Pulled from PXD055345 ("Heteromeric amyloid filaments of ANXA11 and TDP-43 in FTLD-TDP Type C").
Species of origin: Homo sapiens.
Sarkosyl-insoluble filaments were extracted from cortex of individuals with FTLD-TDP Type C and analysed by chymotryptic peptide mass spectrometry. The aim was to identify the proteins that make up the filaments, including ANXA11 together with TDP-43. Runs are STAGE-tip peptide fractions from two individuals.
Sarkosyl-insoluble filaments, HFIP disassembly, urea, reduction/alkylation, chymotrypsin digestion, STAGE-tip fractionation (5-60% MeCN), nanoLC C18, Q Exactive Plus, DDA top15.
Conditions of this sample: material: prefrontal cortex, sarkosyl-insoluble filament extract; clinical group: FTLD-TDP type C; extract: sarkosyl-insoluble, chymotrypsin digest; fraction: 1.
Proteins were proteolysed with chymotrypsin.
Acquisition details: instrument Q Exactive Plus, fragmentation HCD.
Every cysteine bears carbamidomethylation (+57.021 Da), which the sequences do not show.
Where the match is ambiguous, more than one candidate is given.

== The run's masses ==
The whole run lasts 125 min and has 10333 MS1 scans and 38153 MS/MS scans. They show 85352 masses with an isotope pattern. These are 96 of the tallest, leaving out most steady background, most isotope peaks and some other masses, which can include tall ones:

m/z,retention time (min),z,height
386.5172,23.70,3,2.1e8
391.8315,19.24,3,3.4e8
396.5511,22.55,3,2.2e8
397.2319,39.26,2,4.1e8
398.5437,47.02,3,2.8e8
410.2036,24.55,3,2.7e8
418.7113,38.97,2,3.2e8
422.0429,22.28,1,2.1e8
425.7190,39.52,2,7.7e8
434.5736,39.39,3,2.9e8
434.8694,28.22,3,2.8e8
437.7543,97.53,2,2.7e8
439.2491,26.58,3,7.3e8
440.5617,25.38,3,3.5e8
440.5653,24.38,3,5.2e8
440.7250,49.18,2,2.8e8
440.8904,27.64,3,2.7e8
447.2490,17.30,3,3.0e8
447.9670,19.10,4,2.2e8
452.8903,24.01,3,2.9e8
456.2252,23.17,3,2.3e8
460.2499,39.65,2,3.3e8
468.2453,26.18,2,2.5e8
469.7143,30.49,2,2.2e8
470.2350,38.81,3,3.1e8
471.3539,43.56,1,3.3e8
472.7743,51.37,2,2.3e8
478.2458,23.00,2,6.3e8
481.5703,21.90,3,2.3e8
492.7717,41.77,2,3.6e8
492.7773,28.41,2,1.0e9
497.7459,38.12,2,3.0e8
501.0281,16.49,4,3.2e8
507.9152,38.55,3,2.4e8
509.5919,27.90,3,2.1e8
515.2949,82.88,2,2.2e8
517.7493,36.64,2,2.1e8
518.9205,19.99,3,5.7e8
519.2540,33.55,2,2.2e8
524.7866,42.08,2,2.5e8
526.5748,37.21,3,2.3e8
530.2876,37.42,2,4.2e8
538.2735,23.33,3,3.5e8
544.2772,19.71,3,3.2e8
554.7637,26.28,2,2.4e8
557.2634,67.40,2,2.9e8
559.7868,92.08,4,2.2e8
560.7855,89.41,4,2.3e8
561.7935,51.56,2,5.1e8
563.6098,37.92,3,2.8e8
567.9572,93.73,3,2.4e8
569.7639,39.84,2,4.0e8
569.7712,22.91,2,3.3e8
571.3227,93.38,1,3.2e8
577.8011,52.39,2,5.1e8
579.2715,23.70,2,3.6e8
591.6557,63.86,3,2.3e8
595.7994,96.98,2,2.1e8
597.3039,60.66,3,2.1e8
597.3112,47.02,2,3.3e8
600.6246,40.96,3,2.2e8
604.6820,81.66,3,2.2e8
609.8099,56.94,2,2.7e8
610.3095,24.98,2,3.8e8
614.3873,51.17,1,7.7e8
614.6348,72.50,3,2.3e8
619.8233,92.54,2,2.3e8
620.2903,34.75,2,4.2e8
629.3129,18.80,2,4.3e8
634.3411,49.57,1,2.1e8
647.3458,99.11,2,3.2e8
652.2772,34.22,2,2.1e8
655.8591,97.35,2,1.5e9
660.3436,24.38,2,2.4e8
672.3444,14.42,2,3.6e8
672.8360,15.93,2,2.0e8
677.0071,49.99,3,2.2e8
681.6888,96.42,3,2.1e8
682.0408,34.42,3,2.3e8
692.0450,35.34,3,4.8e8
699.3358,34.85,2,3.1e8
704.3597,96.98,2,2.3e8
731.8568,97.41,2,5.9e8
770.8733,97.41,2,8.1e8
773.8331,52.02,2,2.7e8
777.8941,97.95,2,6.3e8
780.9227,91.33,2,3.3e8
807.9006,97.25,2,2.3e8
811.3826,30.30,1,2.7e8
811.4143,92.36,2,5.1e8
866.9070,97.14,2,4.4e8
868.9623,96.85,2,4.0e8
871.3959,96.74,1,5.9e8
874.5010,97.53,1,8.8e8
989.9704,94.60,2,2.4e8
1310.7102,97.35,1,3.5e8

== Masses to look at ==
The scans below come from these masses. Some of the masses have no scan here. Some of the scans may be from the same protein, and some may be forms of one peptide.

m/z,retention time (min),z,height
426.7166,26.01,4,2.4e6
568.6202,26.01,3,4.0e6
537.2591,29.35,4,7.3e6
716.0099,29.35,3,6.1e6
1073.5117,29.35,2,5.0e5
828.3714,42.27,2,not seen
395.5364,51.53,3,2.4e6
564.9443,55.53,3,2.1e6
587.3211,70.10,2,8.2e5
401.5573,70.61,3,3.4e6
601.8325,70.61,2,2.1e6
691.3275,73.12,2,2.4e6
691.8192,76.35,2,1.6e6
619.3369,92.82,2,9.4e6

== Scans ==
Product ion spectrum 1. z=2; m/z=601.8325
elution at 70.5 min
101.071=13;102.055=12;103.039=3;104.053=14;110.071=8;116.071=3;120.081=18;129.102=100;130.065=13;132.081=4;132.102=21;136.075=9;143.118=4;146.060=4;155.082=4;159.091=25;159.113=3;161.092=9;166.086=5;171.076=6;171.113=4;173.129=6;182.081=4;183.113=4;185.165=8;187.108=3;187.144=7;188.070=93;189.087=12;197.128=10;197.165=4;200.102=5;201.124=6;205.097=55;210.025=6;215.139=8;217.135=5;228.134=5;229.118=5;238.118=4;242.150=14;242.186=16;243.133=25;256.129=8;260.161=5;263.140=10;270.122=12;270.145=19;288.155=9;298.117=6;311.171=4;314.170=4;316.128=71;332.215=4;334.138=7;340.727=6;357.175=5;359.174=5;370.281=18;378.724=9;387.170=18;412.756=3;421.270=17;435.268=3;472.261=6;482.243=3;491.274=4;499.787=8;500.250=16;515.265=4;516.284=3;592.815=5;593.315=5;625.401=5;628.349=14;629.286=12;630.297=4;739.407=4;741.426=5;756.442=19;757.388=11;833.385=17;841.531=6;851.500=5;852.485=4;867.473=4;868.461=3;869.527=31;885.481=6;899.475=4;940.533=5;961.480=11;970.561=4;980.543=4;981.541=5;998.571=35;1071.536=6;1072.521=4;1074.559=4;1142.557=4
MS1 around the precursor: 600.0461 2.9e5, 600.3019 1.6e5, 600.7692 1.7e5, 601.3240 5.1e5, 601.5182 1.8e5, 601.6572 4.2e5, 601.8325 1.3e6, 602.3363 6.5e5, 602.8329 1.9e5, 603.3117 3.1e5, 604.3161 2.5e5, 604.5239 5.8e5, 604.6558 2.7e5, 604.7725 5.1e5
Likeliest peptide: KLKPGTMIEW
Posterior probability: 0.99
Labelled peaks: 102.055 imm E, 104.053 imm M, 159.091 imm W, 205.097 y1, 238.118 internal PGT-18, 242.186 b2, 256.129 internal PGT, 316.128 y2-18, 334.138 y2, 370.281 b3, 378.724 b7^2+, 387.170 internal PGTM, 435.268 b8^2+, 491.274 b9-17^2+, 499.787 b9^2+, 500.250 internal PGTMI, 593.315 precursor-17^2+, 625.401 b6, 756.442 b7, 833.385 y7, 841.531 a8, 869.527 b8, 961.480 y8, 981.541 b9-17, 998.571 b9, 1074.559 y9

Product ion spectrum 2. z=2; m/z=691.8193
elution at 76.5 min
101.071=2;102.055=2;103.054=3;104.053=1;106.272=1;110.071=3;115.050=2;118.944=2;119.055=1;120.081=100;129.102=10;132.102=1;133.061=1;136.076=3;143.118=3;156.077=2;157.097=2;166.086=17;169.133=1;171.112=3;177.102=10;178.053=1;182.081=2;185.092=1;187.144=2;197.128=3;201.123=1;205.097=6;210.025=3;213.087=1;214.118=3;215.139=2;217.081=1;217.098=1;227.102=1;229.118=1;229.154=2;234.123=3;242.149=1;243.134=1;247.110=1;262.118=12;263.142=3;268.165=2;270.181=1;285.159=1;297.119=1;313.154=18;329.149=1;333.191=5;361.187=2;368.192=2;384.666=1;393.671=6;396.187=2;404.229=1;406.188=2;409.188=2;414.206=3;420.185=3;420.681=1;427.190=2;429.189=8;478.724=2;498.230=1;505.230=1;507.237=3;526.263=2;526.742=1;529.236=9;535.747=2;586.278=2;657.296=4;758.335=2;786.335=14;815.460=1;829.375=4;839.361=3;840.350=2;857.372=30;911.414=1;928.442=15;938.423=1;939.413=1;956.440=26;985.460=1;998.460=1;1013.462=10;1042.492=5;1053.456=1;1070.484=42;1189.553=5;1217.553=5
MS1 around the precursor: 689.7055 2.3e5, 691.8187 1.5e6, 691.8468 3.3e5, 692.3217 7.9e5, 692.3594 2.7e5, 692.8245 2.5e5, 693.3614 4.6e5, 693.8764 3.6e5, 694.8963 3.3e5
Likeliest peptide: RQEN(+0.98)QEAVGGFF
Posterior probability: 0.95
Labelled peaks: 101.071 imm Q, 102.055 imm E, 115.050 internal GG, 120.081 imm F, 129.102 internal VG-28, 143.118 internal AV-28, 157.097 internal VG, 166.086 y1, 171.112 internal AV, 177.102 internal GF-28, 205.097 internal GF, 214.118 internal VGG, 262.118 internal GGF, 313.154 y2, 361.187 internal VGGF, 384.666 b6-18^2+, 393.671 b6^2+, 409.188 y4-18, 414.206 b3, 420.185 b7-18^2+, 420.681 b7-17^2+, 429.189 b7^2+, 478.724 b8^2+, 498.230 b9-18^2+, 507.237 b9^2+, 526.263 y5, 526.742 b10-18^2+, 529.236 b4, 535.747 b10^2+, 657.296 b5, 786.335 b6, 829.375 a7, 839.361 b7-18, 840.350 b7-17, 857.372 b7, 928.442 a8, 938.423 b8-18, 939.413 b8-17, 956.440 b8, 985.460 a9, 1013.462 b9, 1042.492 a10, 1053.456 b10-17, 1070.484 b10, 1189.553 a11, 1217.553 b11

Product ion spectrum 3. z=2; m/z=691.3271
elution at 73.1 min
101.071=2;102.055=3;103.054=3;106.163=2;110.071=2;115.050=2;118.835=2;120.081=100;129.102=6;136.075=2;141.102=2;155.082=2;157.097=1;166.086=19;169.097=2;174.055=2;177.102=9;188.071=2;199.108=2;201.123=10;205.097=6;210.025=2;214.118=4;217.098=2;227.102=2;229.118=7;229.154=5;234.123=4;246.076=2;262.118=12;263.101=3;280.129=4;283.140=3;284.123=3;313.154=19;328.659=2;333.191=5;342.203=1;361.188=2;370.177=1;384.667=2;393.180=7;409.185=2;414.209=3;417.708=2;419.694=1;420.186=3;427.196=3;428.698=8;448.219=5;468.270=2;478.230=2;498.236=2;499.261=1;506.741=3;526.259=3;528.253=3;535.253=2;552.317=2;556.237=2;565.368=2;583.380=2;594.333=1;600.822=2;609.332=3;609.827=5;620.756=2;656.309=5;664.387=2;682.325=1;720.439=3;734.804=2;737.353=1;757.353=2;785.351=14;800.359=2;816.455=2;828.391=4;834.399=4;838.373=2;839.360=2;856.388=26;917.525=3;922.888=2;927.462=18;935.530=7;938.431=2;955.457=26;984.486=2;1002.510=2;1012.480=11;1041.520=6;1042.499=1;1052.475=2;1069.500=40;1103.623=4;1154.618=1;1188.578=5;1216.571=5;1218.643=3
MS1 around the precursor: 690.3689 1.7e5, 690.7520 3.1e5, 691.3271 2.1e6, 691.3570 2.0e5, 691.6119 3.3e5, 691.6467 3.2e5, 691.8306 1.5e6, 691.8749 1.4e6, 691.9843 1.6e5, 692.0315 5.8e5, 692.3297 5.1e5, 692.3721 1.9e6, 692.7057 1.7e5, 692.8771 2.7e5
Against scan 2, this peptide measures about 0.98 Da lighter. Shared peaks include scan 2's b3, y1 and y2. Moved by the same mass, divided by the ion's charge: scan 2's b4 to 528.253, b5 to 656.309, b6 to 785.351, b6^2+ to 393.180, b7 to 856.388.
Likeliest peptide: RQENQEAVGGFF
Posterior probability: 0.99
Labelled peaks: 101.071 imm Q, 102.055 imm E, 115.050 internal GG, 120.081 imm F, 129.102 internal VG-28, 157.097 internal VG, 166.086 y1, 177.102 internal GF-28, 205.097 internal GF, 214.118 internal VGG, 262.118 internal GGF, 313.154 y2, 361.188 internal VGGF, 370.177 y3, 384.667 b6-17^2+, 393.180 b6^2+, 409.185 y4-18, 414.209 b3, 419.694 b7-18^2+, 420.186 b7-17^2+, 427.196 y4, 428.698 b7^2+, 478.230 b8^2+, 506.741 b9^2+, 528.253 b4, 535.253 b10^2+, 656.309 b5, 682.325 precursor-18^2+, 757.353 a6, 785.351 b6, 828.391 a7, 838.373 b7-18, 839.360 b7-17, 856.388 b7, 927.462 a8, 938.431 b8-17, 955.457 b8, 984.486 a9, 1012.480 b9, 1052.475 b10-17, 1069.500 b10, 1188.578 a11, 1216.571 b11

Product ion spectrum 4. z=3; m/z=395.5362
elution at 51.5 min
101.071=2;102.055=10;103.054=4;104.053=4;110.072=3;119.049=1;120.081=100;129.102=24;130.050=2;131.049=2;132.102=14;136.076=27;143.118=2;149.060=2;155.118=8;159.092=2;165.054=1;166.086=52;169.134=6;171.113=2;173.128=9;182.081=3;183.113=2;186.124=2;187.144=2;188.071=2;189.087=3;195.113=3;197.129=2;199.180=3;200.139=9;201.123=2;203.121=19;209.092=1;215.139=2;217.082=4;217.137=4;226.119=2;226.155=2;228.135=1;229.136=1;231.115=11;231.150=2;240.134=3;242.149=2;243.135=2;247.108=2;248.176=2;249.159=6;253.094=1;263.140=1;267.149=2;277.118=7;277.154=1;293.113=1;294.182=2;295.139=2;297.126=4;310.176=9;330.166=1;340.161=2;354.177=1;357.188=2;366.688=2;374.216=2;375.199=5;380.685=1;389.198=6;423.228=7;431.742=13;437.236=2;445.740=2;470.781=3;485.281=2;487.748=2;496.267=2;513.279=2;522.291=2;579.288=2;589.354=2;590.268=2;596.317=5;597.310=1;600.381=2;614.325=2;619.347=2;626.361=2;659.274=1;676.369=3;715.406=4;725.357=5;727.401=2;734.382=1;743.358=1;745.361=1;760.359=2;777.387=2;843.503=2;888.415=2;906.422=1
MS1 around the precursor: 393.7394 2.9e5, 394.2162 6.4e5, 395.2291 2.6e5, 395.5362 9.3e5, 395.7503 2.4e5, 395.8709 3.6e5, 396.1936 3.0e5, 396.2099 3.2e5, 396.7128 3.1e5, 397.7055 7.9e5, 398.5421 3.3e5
Likeliest peptide: KNNKEYLEF
Posterior probability: 0.99
Labelled peaks: 102.055 imm E, 120.081 imm F, 136.076 imm Y, 166.086 y1, 215.139 internal LE-28, 226.119 b2-17, 243.135 internal LE, 249.159 internal YL-28, 277.118 y2-18, 277.154 internal YL, 293.113 internal EY, 340.161 b3-17, 357.188 b3, 380.685 b6-17^2+, 389.198 b6^2+, 445.740 b7^2+, 485.281 b4, 596.317 b5-18, 614.325 b5, 760.359 b6-17, 777.387 b6

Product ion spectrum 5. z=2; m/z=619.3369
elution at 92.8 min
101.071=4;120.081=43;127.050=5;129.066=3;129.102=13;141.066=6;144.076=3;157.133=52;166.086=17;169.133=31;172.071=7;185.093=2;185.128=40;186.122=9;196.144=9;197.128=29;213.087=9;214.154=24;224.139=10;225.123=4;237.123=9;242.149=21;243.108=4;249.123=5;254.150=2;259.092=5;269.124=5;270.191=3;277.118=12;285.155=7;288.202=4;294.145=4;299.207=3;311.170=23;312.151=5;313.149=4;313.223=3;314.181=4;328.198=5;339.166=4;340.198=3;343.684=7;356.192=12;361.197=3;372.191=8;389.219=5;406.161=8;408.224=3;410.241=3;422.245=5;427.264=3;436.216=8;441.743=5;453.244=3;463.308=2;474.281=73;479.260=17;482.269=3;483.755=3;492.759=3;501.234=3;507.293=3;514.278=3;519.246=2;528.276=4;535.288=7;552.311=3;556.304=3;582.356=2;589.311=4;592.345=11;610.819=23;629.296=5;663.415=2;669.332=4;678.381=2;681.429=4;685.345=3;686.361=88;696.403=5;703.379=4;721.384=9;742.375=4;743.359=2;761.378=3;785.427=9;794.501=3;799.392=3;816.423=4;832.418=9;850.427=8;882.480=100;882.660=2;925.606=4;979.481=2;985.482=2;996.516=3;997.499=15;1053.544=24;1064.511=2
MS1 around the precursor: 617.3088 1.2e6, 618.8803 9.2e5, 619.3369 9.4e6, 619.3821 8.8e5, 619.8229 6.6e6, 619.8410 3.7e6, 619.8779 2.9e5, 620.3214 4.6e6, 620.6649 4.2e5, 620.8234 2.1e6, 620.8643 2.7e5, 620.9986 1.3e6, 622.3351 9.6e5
Likeliest peptide: ALGNPVPDIRW
Posterior probability: 0.99
Labelled peaks: 144.076 internal GN-28, 157.133 a2, 169.133 internal PV-28, 172.071 internal GN, 185.093 internal PD-28, 185.128 b2, 197.128 internal PV, 213.087 internal PD, 214.154 a3, 224.139 b3-18, 242.149 b3, 269.124 internal GNP, 270.191 internal IR, 285.155 internal LGN, 311.170 internal NPV, 328.198 a4, 339.166 b4-17, 343.684 y5^2+, 356.192 b4, 361.197 y2, 408.224 internal NPVP, 436.216 b5-17, 441.743 y7^2+, 453.244 b5, 474.281 y3, 482.269 internal PDIR, 535.288 b6-17, 552.311 b6, 589.311 y4, 610.819 precursor-17^2+, 669.332 y5-17, 686.361 y5, 785.427 y6, 882.480 y7, 996.516 y8, 1053.544 y9
Likely also present: QLFEELGKGAF/2 at m/z 619.82, with 166.086 y1, 237.123 y2, 294.145 y3, 389.219 b3, 479.260 y5, 592.345 y6, 721.384 y7, 850.427 y8, 997.499 y9

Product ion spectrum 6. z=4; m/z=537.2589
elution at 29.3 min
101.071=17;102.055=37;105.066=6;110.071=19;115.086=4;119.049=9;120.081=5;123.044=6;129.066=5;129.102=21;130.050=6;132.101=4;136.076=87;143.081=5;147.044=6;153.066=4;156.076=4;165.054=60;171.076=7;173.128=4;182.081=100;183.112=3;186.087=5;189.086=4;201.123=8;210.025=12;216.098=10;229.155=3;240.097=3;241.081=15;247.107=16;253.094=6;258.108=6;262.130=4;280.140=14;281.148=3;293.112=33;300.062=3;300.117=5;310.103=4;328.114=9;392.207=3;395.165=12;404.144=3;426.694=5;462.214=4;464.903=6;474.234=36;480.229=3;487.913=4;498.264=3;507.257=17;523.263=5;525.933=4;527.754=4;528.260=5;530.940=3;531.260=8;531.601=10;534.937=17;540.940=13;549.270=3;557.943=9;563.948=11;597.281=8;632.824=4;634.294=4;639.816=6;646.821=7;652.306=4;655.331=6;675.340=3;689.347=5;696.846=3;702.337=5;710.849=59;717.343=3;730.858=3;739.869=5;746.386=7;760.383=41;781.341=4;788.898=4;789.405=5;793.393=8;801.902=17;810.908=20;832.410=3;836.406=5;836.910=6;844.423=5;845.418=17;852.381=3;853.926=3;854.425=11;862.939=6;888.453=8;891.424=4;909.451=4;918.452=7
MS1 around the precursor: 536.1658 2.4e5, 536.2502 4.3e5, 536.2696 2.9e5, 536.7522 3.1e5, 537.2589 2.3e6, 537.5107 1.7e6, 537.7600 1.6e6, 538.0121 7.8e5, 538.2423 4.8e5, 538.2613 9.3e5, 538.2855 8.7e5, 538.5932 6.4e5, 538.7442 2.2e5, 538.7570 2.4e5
Likeliest peptide: AAHDKEEAANRVQVTSQEY
Posterior probability: 0.99
Labelled peaks: 101.071 imm Q, 102.055 imm E, 110.071 imm H, 115.086 a2, 136.076 imm Y, 143.081 b2, 171.076 internal TS-18, 173.128 internal VT-28, 182.081 y1, 183.112 internal VT-18, 186.087 internal AN, 189.086 internal TS, 201.123 internal VT, 216.098 internal SQ, 240.097 internal QE-18, 253.094 internal HD, 258.108 internal QE, 280.140 b3, 293.112 y2-18, 395.165 b4, 426.694 b8^2+, 462.214 b9^2+, 474.234 b13^3+, 507.257 b14^3+, 523.263 b5, 540.940 b15^3+, 597.281 b11^2+, 634.294 b6-18, 646.821 b12^2+, 652.306 b6, 702.337 b13-17^2+, 710.849 b13^2+, 760.383 b14^2+, 781.341 b7, 801.902 b15-18^2+, 810.908 b15^2+, 845.418 b16-18^2+, 852.381 b8, 854.425 b16^2+, 909.451 b17-18^2+, 918.452 b17^2+

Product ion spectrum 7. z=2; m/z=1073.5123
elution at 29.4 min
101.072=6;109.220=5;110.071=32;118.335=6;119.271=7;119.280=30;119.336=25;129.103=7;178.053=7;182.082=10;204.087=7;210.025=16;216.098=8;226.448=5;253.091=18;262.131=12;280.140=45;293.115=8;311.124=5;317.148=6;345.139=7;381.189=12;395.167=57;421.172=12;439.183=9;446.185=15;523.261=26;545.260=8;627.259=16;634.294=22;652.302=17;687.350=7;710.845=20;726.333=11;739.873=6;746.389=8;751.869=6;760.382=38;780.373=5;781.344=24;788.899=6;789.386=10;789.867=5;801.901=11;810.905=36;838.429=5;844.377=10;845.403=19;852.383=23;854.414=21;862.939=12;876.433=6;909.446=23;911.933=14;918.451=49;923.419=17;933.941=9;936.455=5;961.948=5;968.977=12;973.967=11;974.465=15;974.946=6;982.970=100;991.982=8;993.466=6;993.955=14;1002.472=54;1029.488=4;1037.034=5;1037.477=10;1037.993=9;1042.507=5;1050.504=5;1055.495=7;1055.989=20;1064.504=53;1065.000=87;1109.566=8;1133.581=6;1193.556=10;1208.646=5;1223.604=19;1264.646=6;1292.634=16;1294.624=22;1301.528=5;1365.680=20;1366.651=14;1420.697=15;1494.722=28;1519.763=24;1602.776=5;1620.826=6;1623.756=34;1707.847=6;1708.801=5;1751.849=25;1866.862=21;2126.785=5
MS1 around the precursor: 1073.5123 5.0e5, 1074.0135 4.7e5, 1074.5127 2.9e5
Same neutral mass as scan 6, in a different charge state and at about the same time. Shared peaks include that scan's b7, b8, b13^2+, b14^2+, b15^2+, b16^2+, b17^2+ and y1.
Likeliest peptide: AAHDKEEAANRVQVTSQEY
Posterior probability: 0.99
Labelled peaks: 101.072 imm Q, 110.071 imm H, 182.082 y1, 216.098 internal SQ, 253.091 internal HD, 262.131 b3-18, 280.140 b3, 293.115 y2-18, 311.124 y2, 345.139 internal SQE, 381.189 internal HDK, 395.167 b4, 421.172 y3-18, 439.183 y3, 446.185 internal TSQE, 523.261 b5, 627.259 y5, 634.294 b6-18, 652.302 b6, 710.845 b13^2+, 726.333 y6, 751.869 b14-17^2+, 760.382 b14^2+, 781.344 b7, 801.901 b15-18^2+, 810.905 b15^2+, 845.403 b16-18^2+, 852.383 b8, 854.414 b16^2+, 876.433 y15^2+, 909.446 b17-18^2+, 918.451 b17^2+, 923.419 b9, 933.941 y16^2+, 973.967 b18-18^2+, 974.465 b18-17^2+, 982.970 b18^2+, 993.466 y17-18^2+, 993.955 y17-17^2+, 1002.472 y17^2+, 1029.488 y18-17^2+, 1037.477 b10, 1037.993 y18^2+, 1064.504 precursor-18^2+, 1065.000 precursor-17^2+, 1109.566 y9, 1193.556 b11, 1223.604 y10, 1292.634 b12, 1294.624 y11, 1365.680 y12, 1420.697 b13, 1494.722 y13, 1519.763 b14, 1602.776 b15-18, 1620.826 b15, 1623.756 y14, 1707.847 b16, 1751.849 y15, 1866.862 y16

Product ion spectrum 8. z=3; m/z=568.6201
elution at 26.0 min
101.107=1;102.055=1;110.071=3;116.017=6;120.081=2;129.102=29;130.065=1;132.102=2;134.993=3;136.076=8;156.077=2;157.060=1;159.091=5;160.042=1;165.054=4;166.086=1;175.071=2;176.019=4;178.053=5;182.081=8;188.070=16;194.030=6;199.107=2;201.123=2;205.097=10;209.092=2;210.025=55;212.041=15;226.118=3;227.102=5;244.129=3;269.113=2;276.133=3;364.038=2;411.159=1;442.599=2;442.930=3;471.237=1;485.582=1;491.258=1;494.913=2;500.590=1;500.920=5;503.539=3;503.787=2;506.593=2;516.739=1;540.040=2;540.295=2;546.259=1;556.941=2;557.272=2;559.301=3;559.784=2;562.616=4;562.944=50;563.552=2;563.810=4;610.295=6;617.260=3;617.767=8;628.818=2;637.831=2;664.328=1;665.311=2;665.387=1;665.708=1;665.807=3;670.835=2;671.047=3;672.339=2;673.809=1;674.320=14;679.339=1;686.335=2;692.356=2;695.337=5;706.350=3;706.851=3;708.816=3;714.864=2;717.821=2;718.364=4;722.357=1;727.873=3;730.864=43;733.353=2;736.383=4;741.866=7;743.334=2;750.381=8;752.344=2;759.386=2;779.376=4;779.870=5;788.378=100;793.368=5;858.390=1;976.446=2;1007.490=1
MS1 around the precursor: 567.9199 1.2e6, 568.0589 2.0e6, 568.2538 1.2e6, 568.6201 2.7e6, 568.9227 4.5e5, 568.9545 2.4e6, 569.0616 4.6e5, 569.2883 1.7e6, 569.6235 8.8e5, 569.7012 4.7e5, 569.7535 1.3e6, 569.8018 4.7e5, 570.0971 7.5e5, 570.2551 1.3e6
Likeliest peptide: KDLQSREETRNAAW
Posterior probability: 0.99
Labelled peaks: 101.107 a1, 102.055 imm E, 159.091 imm W, 205.097 y1, 226.118 b2-18, 227.102 b2-17, 244.129 b2, 276.133 y2, 562.616 precursor-18^3+, 562.944 precursor-17^3+, 610.295 y10^2+, 665.311 y11-18^2+, 665.807 y11-17^2+, 670.835 b11-17^2+, 674.320 y11^2+, 679.339 b11^2+, 706.350 b12-17^2+, 706.851 b12-17^2+ isotope, 714.864 b12^2+, 718.364 y6, 722.357 y12-17^2+, 730.864 y12^2+, 741.866 b13-17^2+, 750.381 b13^2+, 779.376 y13-18^2+, 779.870 y13-17^2+, 788.378 y13^2+, 976.446 y8

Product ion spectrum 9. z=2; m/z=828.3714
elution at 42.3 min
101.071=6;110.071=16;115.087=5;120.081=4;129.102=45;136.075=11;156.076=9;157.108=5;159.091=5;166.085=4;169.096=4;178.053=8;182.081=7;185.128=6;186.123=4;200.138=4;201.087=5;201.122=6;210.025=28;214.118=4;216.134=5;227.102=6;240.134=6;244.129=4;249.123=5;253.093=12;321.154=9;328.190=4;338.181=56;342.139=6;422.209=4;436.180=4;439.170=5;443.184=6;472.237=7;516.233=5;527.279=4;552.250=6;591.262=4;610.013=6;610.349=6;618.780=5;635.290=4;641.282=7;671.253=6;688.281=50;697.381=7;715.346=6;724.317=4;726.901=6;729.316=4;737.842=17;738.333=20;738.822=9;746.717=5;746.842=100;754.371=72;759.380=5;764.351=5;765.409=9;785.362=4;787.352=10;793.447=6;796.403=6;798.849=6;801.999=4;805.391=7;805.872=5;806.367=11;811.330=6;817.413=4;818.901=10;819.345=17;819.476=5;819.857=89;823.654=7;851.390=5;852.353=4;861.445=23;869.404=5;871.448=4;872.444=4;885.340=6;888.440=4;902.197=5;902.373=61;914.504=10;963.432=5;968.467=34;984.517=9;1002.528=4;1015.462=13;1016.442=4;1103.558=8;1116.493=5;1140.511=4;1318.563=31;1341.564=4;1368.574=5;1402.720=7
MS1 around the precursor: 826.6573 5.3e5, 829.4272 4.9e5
Likeliest peptide: RMNNGDVDLTSDRY
Posterior probability: 0.99
Labelled peaks: 136.075 imm Y, 182.081 y1, 321.154 y2-17, 338.181 y2, 436.180 y3-17, 443.184 b8-17^2+, 516.233 b4, 618.780 y11-18^2+, 641.282 y5, 671.253 b6-17, 688.281 b6, 729.316 b13-17^2+, 737.842 b13^2+, 754.371 y6, 787.352 b7, 819.857 precursor-17^2+, 851.390 y7-18, 869.404 y7, 885.340 b8-17, 902.373 b8, 968.467 y8, 1015.462 b9, 1116.493 b10, 1140.511 y10, 1318.563 b12

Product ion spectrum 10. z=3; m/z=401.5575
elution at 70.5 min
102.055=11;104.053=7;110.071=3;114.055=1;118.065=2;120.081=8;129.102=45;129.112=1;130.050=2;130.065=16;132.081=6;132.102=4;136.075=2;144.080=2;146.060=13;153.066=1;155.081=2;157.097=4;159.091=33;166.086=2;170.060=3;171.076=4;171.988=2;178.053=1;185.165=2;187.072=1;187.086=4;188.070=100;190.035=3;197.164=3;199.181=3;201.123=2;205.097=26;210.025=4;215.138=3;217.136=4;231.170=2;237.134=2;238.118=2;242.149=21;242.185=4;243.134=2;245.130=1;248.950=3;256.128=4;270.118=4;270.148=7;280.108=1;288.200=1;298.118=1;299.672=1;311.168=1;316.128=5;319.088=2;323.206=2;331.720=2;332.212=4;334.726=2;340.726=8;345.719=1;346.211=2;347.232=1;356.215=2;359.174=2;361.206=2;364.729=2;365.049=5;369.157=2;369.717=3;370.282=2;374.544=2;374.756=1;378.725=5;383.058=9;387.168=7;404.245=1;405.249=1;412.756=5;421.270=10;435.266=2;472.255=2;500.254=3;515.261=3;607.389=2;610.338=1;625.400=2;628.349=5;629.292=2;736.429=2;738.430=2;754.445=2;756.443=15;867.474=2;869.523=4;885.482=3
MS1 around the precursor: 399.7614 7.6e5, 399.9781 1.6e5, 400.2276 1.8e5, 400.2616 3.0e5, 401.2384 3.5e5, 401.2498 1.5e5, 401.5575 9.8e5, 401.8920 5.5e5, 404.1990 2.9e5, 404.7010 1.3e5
Same neutral mass as scan 1, in a different charge state and at about the same time. Shared peaks include scan 1's b2, b3, b6, b7, b7^2+, b8, b8^2+ and y1.
Likeliest peptide: KLKPGTMIEW
Posterior probability: 0.99
Labelled peaks: 102.055 imm E, 104.053 imm M, 159.091 imm W, 187.086 y1-18, 205.097 y1, 238.118 internal PGT-18, 242.185 b2, 256.128 internal PGT, 316.128 y2-18, 369.717 b7-18^2+, 370.282 b3, 378.725 b7^2+, 387.168 internal PGTM, 435.266 b8^2+, 500.254 internal PGTMI, 607.389 b6-18, 625.400 b6, 629.292 internal PGTMIE, 738.430 b7-18, 756.443 b7, 869.523 b8

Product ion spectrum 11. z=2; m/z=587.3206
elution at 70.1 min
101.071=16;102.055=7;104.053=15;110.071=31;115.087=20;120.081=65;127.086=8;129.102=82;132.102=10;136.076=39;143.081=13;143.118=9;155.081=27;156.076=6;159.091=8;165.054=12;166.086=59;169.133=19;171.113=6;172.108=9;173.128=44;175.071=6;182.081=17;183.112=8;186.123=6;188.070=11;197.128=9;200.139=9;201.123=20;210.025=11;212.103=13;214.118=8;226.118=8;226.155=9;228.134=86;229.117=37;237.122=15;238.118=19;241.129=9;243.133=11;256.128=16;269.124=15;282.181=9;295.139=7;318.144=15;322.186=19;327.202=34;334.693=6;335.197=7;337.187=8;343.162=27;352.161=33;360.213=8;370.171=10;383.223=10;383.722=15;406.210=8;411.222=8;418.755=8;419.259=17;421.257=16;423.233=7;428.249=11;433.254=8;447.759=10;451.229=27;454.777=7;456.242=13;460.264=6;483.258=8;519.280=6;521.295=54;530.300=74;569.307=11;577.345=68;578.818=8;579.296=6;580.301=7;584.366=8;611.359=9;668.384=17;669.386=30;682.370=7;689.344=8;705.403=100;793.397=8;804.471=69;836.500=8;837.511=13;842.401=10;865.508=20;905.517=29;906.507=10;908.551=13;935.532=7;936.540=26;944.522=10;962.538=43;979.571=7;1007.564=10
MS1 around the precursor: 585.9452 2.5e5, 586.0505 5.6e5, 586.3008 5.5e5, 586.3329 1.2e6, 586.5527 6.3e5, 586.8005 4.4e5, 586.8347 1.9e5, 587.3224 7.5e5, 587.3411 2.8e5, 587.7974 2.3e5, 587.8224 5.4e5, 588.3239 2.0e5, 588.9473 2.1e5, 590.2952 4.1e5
Likeliest peptide: GGPGTVQGVVRF
Posterior probability: 0.99
Labelled peaks: 101.071 imm Q, 120.081 imm F, 166.086 y1, 212.103 b3, 238.118 internal PGT-18, 241.129 a4, 256.128 internal PGT, 269.124 b4, 322.186 y2, 352.161 b5-18, 370.171 b5, 421.257 y3, 451.229 b6-18, 483.258 internal PGTVQ, 521.295 y10-18^2+, 530.300 y10^2+, 577.345 y5, 705.403 y6, 804.471 y7, 905.517 y8, 944.522 y9-18, 962.538 y9

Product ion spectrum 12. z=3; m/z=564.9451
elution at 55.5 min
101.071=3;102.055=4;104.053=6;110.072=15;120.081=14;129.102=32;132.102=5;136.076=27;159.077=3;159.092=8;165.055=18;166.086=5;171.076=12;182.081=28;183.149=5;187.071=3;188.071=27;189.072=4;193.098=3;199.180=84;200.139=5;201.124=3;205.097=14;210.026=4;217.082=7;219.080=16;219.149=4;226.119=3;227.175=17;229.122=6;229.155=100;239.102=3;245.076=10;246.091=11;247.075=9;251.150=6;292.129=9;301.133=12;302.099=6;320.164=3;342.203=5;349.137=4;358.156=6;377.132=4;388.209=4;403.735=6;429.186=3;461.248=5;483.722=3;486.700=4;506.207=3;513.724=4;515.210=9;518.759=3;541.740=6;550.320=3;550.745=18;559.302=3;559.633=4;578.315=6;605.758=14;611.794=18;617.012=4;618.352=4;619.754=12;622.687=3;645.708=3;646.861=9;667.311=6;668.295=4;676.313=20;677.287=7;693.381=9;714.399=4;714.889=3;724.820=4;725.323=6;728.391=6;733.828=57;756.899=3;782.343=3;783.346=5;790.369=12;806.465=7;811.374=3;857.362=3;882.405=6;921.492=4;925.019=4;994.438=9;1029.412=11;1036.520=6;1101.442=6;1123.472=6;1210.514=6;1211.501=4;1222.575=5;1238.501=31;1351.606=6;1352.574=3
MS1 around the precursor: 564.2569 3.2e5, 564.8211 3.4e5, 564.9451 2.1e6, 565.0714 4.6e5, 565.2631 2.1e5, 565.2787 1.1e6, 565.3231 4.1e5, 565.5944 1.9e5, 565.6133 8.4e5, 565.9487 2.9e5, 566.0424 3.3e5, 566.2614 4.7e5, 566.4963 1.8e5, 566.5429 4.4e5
Likeliest peptide: IIDEGEDDLGRGGHPL
Posterior probability: 0.99
Labelled peaks: 102.055 imm E, 110.072 imm H, 132.102 y1, 159.077 internal EG-28, 187.071 internal EG, 199.180 a2, 217.082 internal DE-28, 227.175 b2, 229.155 y2, 245.076 internal DE, 302.099 internal DEG, 342.203 b3, 403.735 y8^2+, 461.248 y9^2+, 518.759 y10^2+, 611.794 y12^2+, 667.311 y13-18^2+, 676.313 y13^2+, 693.381 y7, 724.820 y14-18^2+, 725.323 y14-17^2+, 733.828 y14^2+, 790.369 y15^2+, 806.465 y8, 921.492 y9, 1036.520 y10, 1222.575 y12, 1351.606 y13

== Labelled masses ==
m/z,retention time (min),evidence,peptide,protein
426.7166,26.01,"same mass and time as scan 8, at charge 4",KDLQSREETRNAAW,NIPSNAP1
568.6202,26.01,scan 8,KDLQSREETRNAAW,NIPSNAP1
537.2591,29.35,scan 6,AAHDKEEAANRVQVTSQEY,CNTN1
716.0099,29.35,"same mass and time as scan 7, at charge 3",AAHDKEEAANRVQVTSQEY,CNTN1
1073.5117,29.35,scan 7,AAHDKEEAANRVQVTSQEY,CNTN1
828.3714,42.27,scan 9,RMNNGDVDLTSDRY,CNTN1
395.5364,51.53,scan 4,KNNKEYLEF,NIPSNAP1
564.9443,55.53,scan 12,IIDEGEDDLGRGGHPL,CCS
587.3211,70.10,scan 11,GGPGTVQGVVRF,CCS
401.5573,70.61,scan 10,KLKPGTMIEW,NIPSNAP1
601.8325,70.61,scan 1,KLKPGTMIEW,NIPSNAP1
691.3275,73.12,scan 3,RQENQEAVGGFF,NIPSNAP1
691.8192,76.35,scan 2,RQEN(+0.98)QEAVGGFF,NIPSNAP1
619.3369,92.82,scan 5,ALGNPVPDIRW,CNTN1

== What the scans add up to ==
- Scans 1, 2, 3, 4, 8 and 10: 4 peptides of Protein NipSnap homolog 1 (NIPSNAP1, Q9BPW8). These scans cover residues 143-151, 191-200, 211-222 and 238-251 of its 284 residues.
- Scans 5, 6, 7 and 9: 3 peptides of Contactin-1 (CNTN1, Q12860). These scans cover residues 78-91, 265-275 and 846-864 of its 1018 residues.
- Scans 11 and 12: 2 peptides of Copper chaperone for superoxide dismutase (CCS, O14618). These scans cover residues 94-105 and 199-214 of its 274 residues.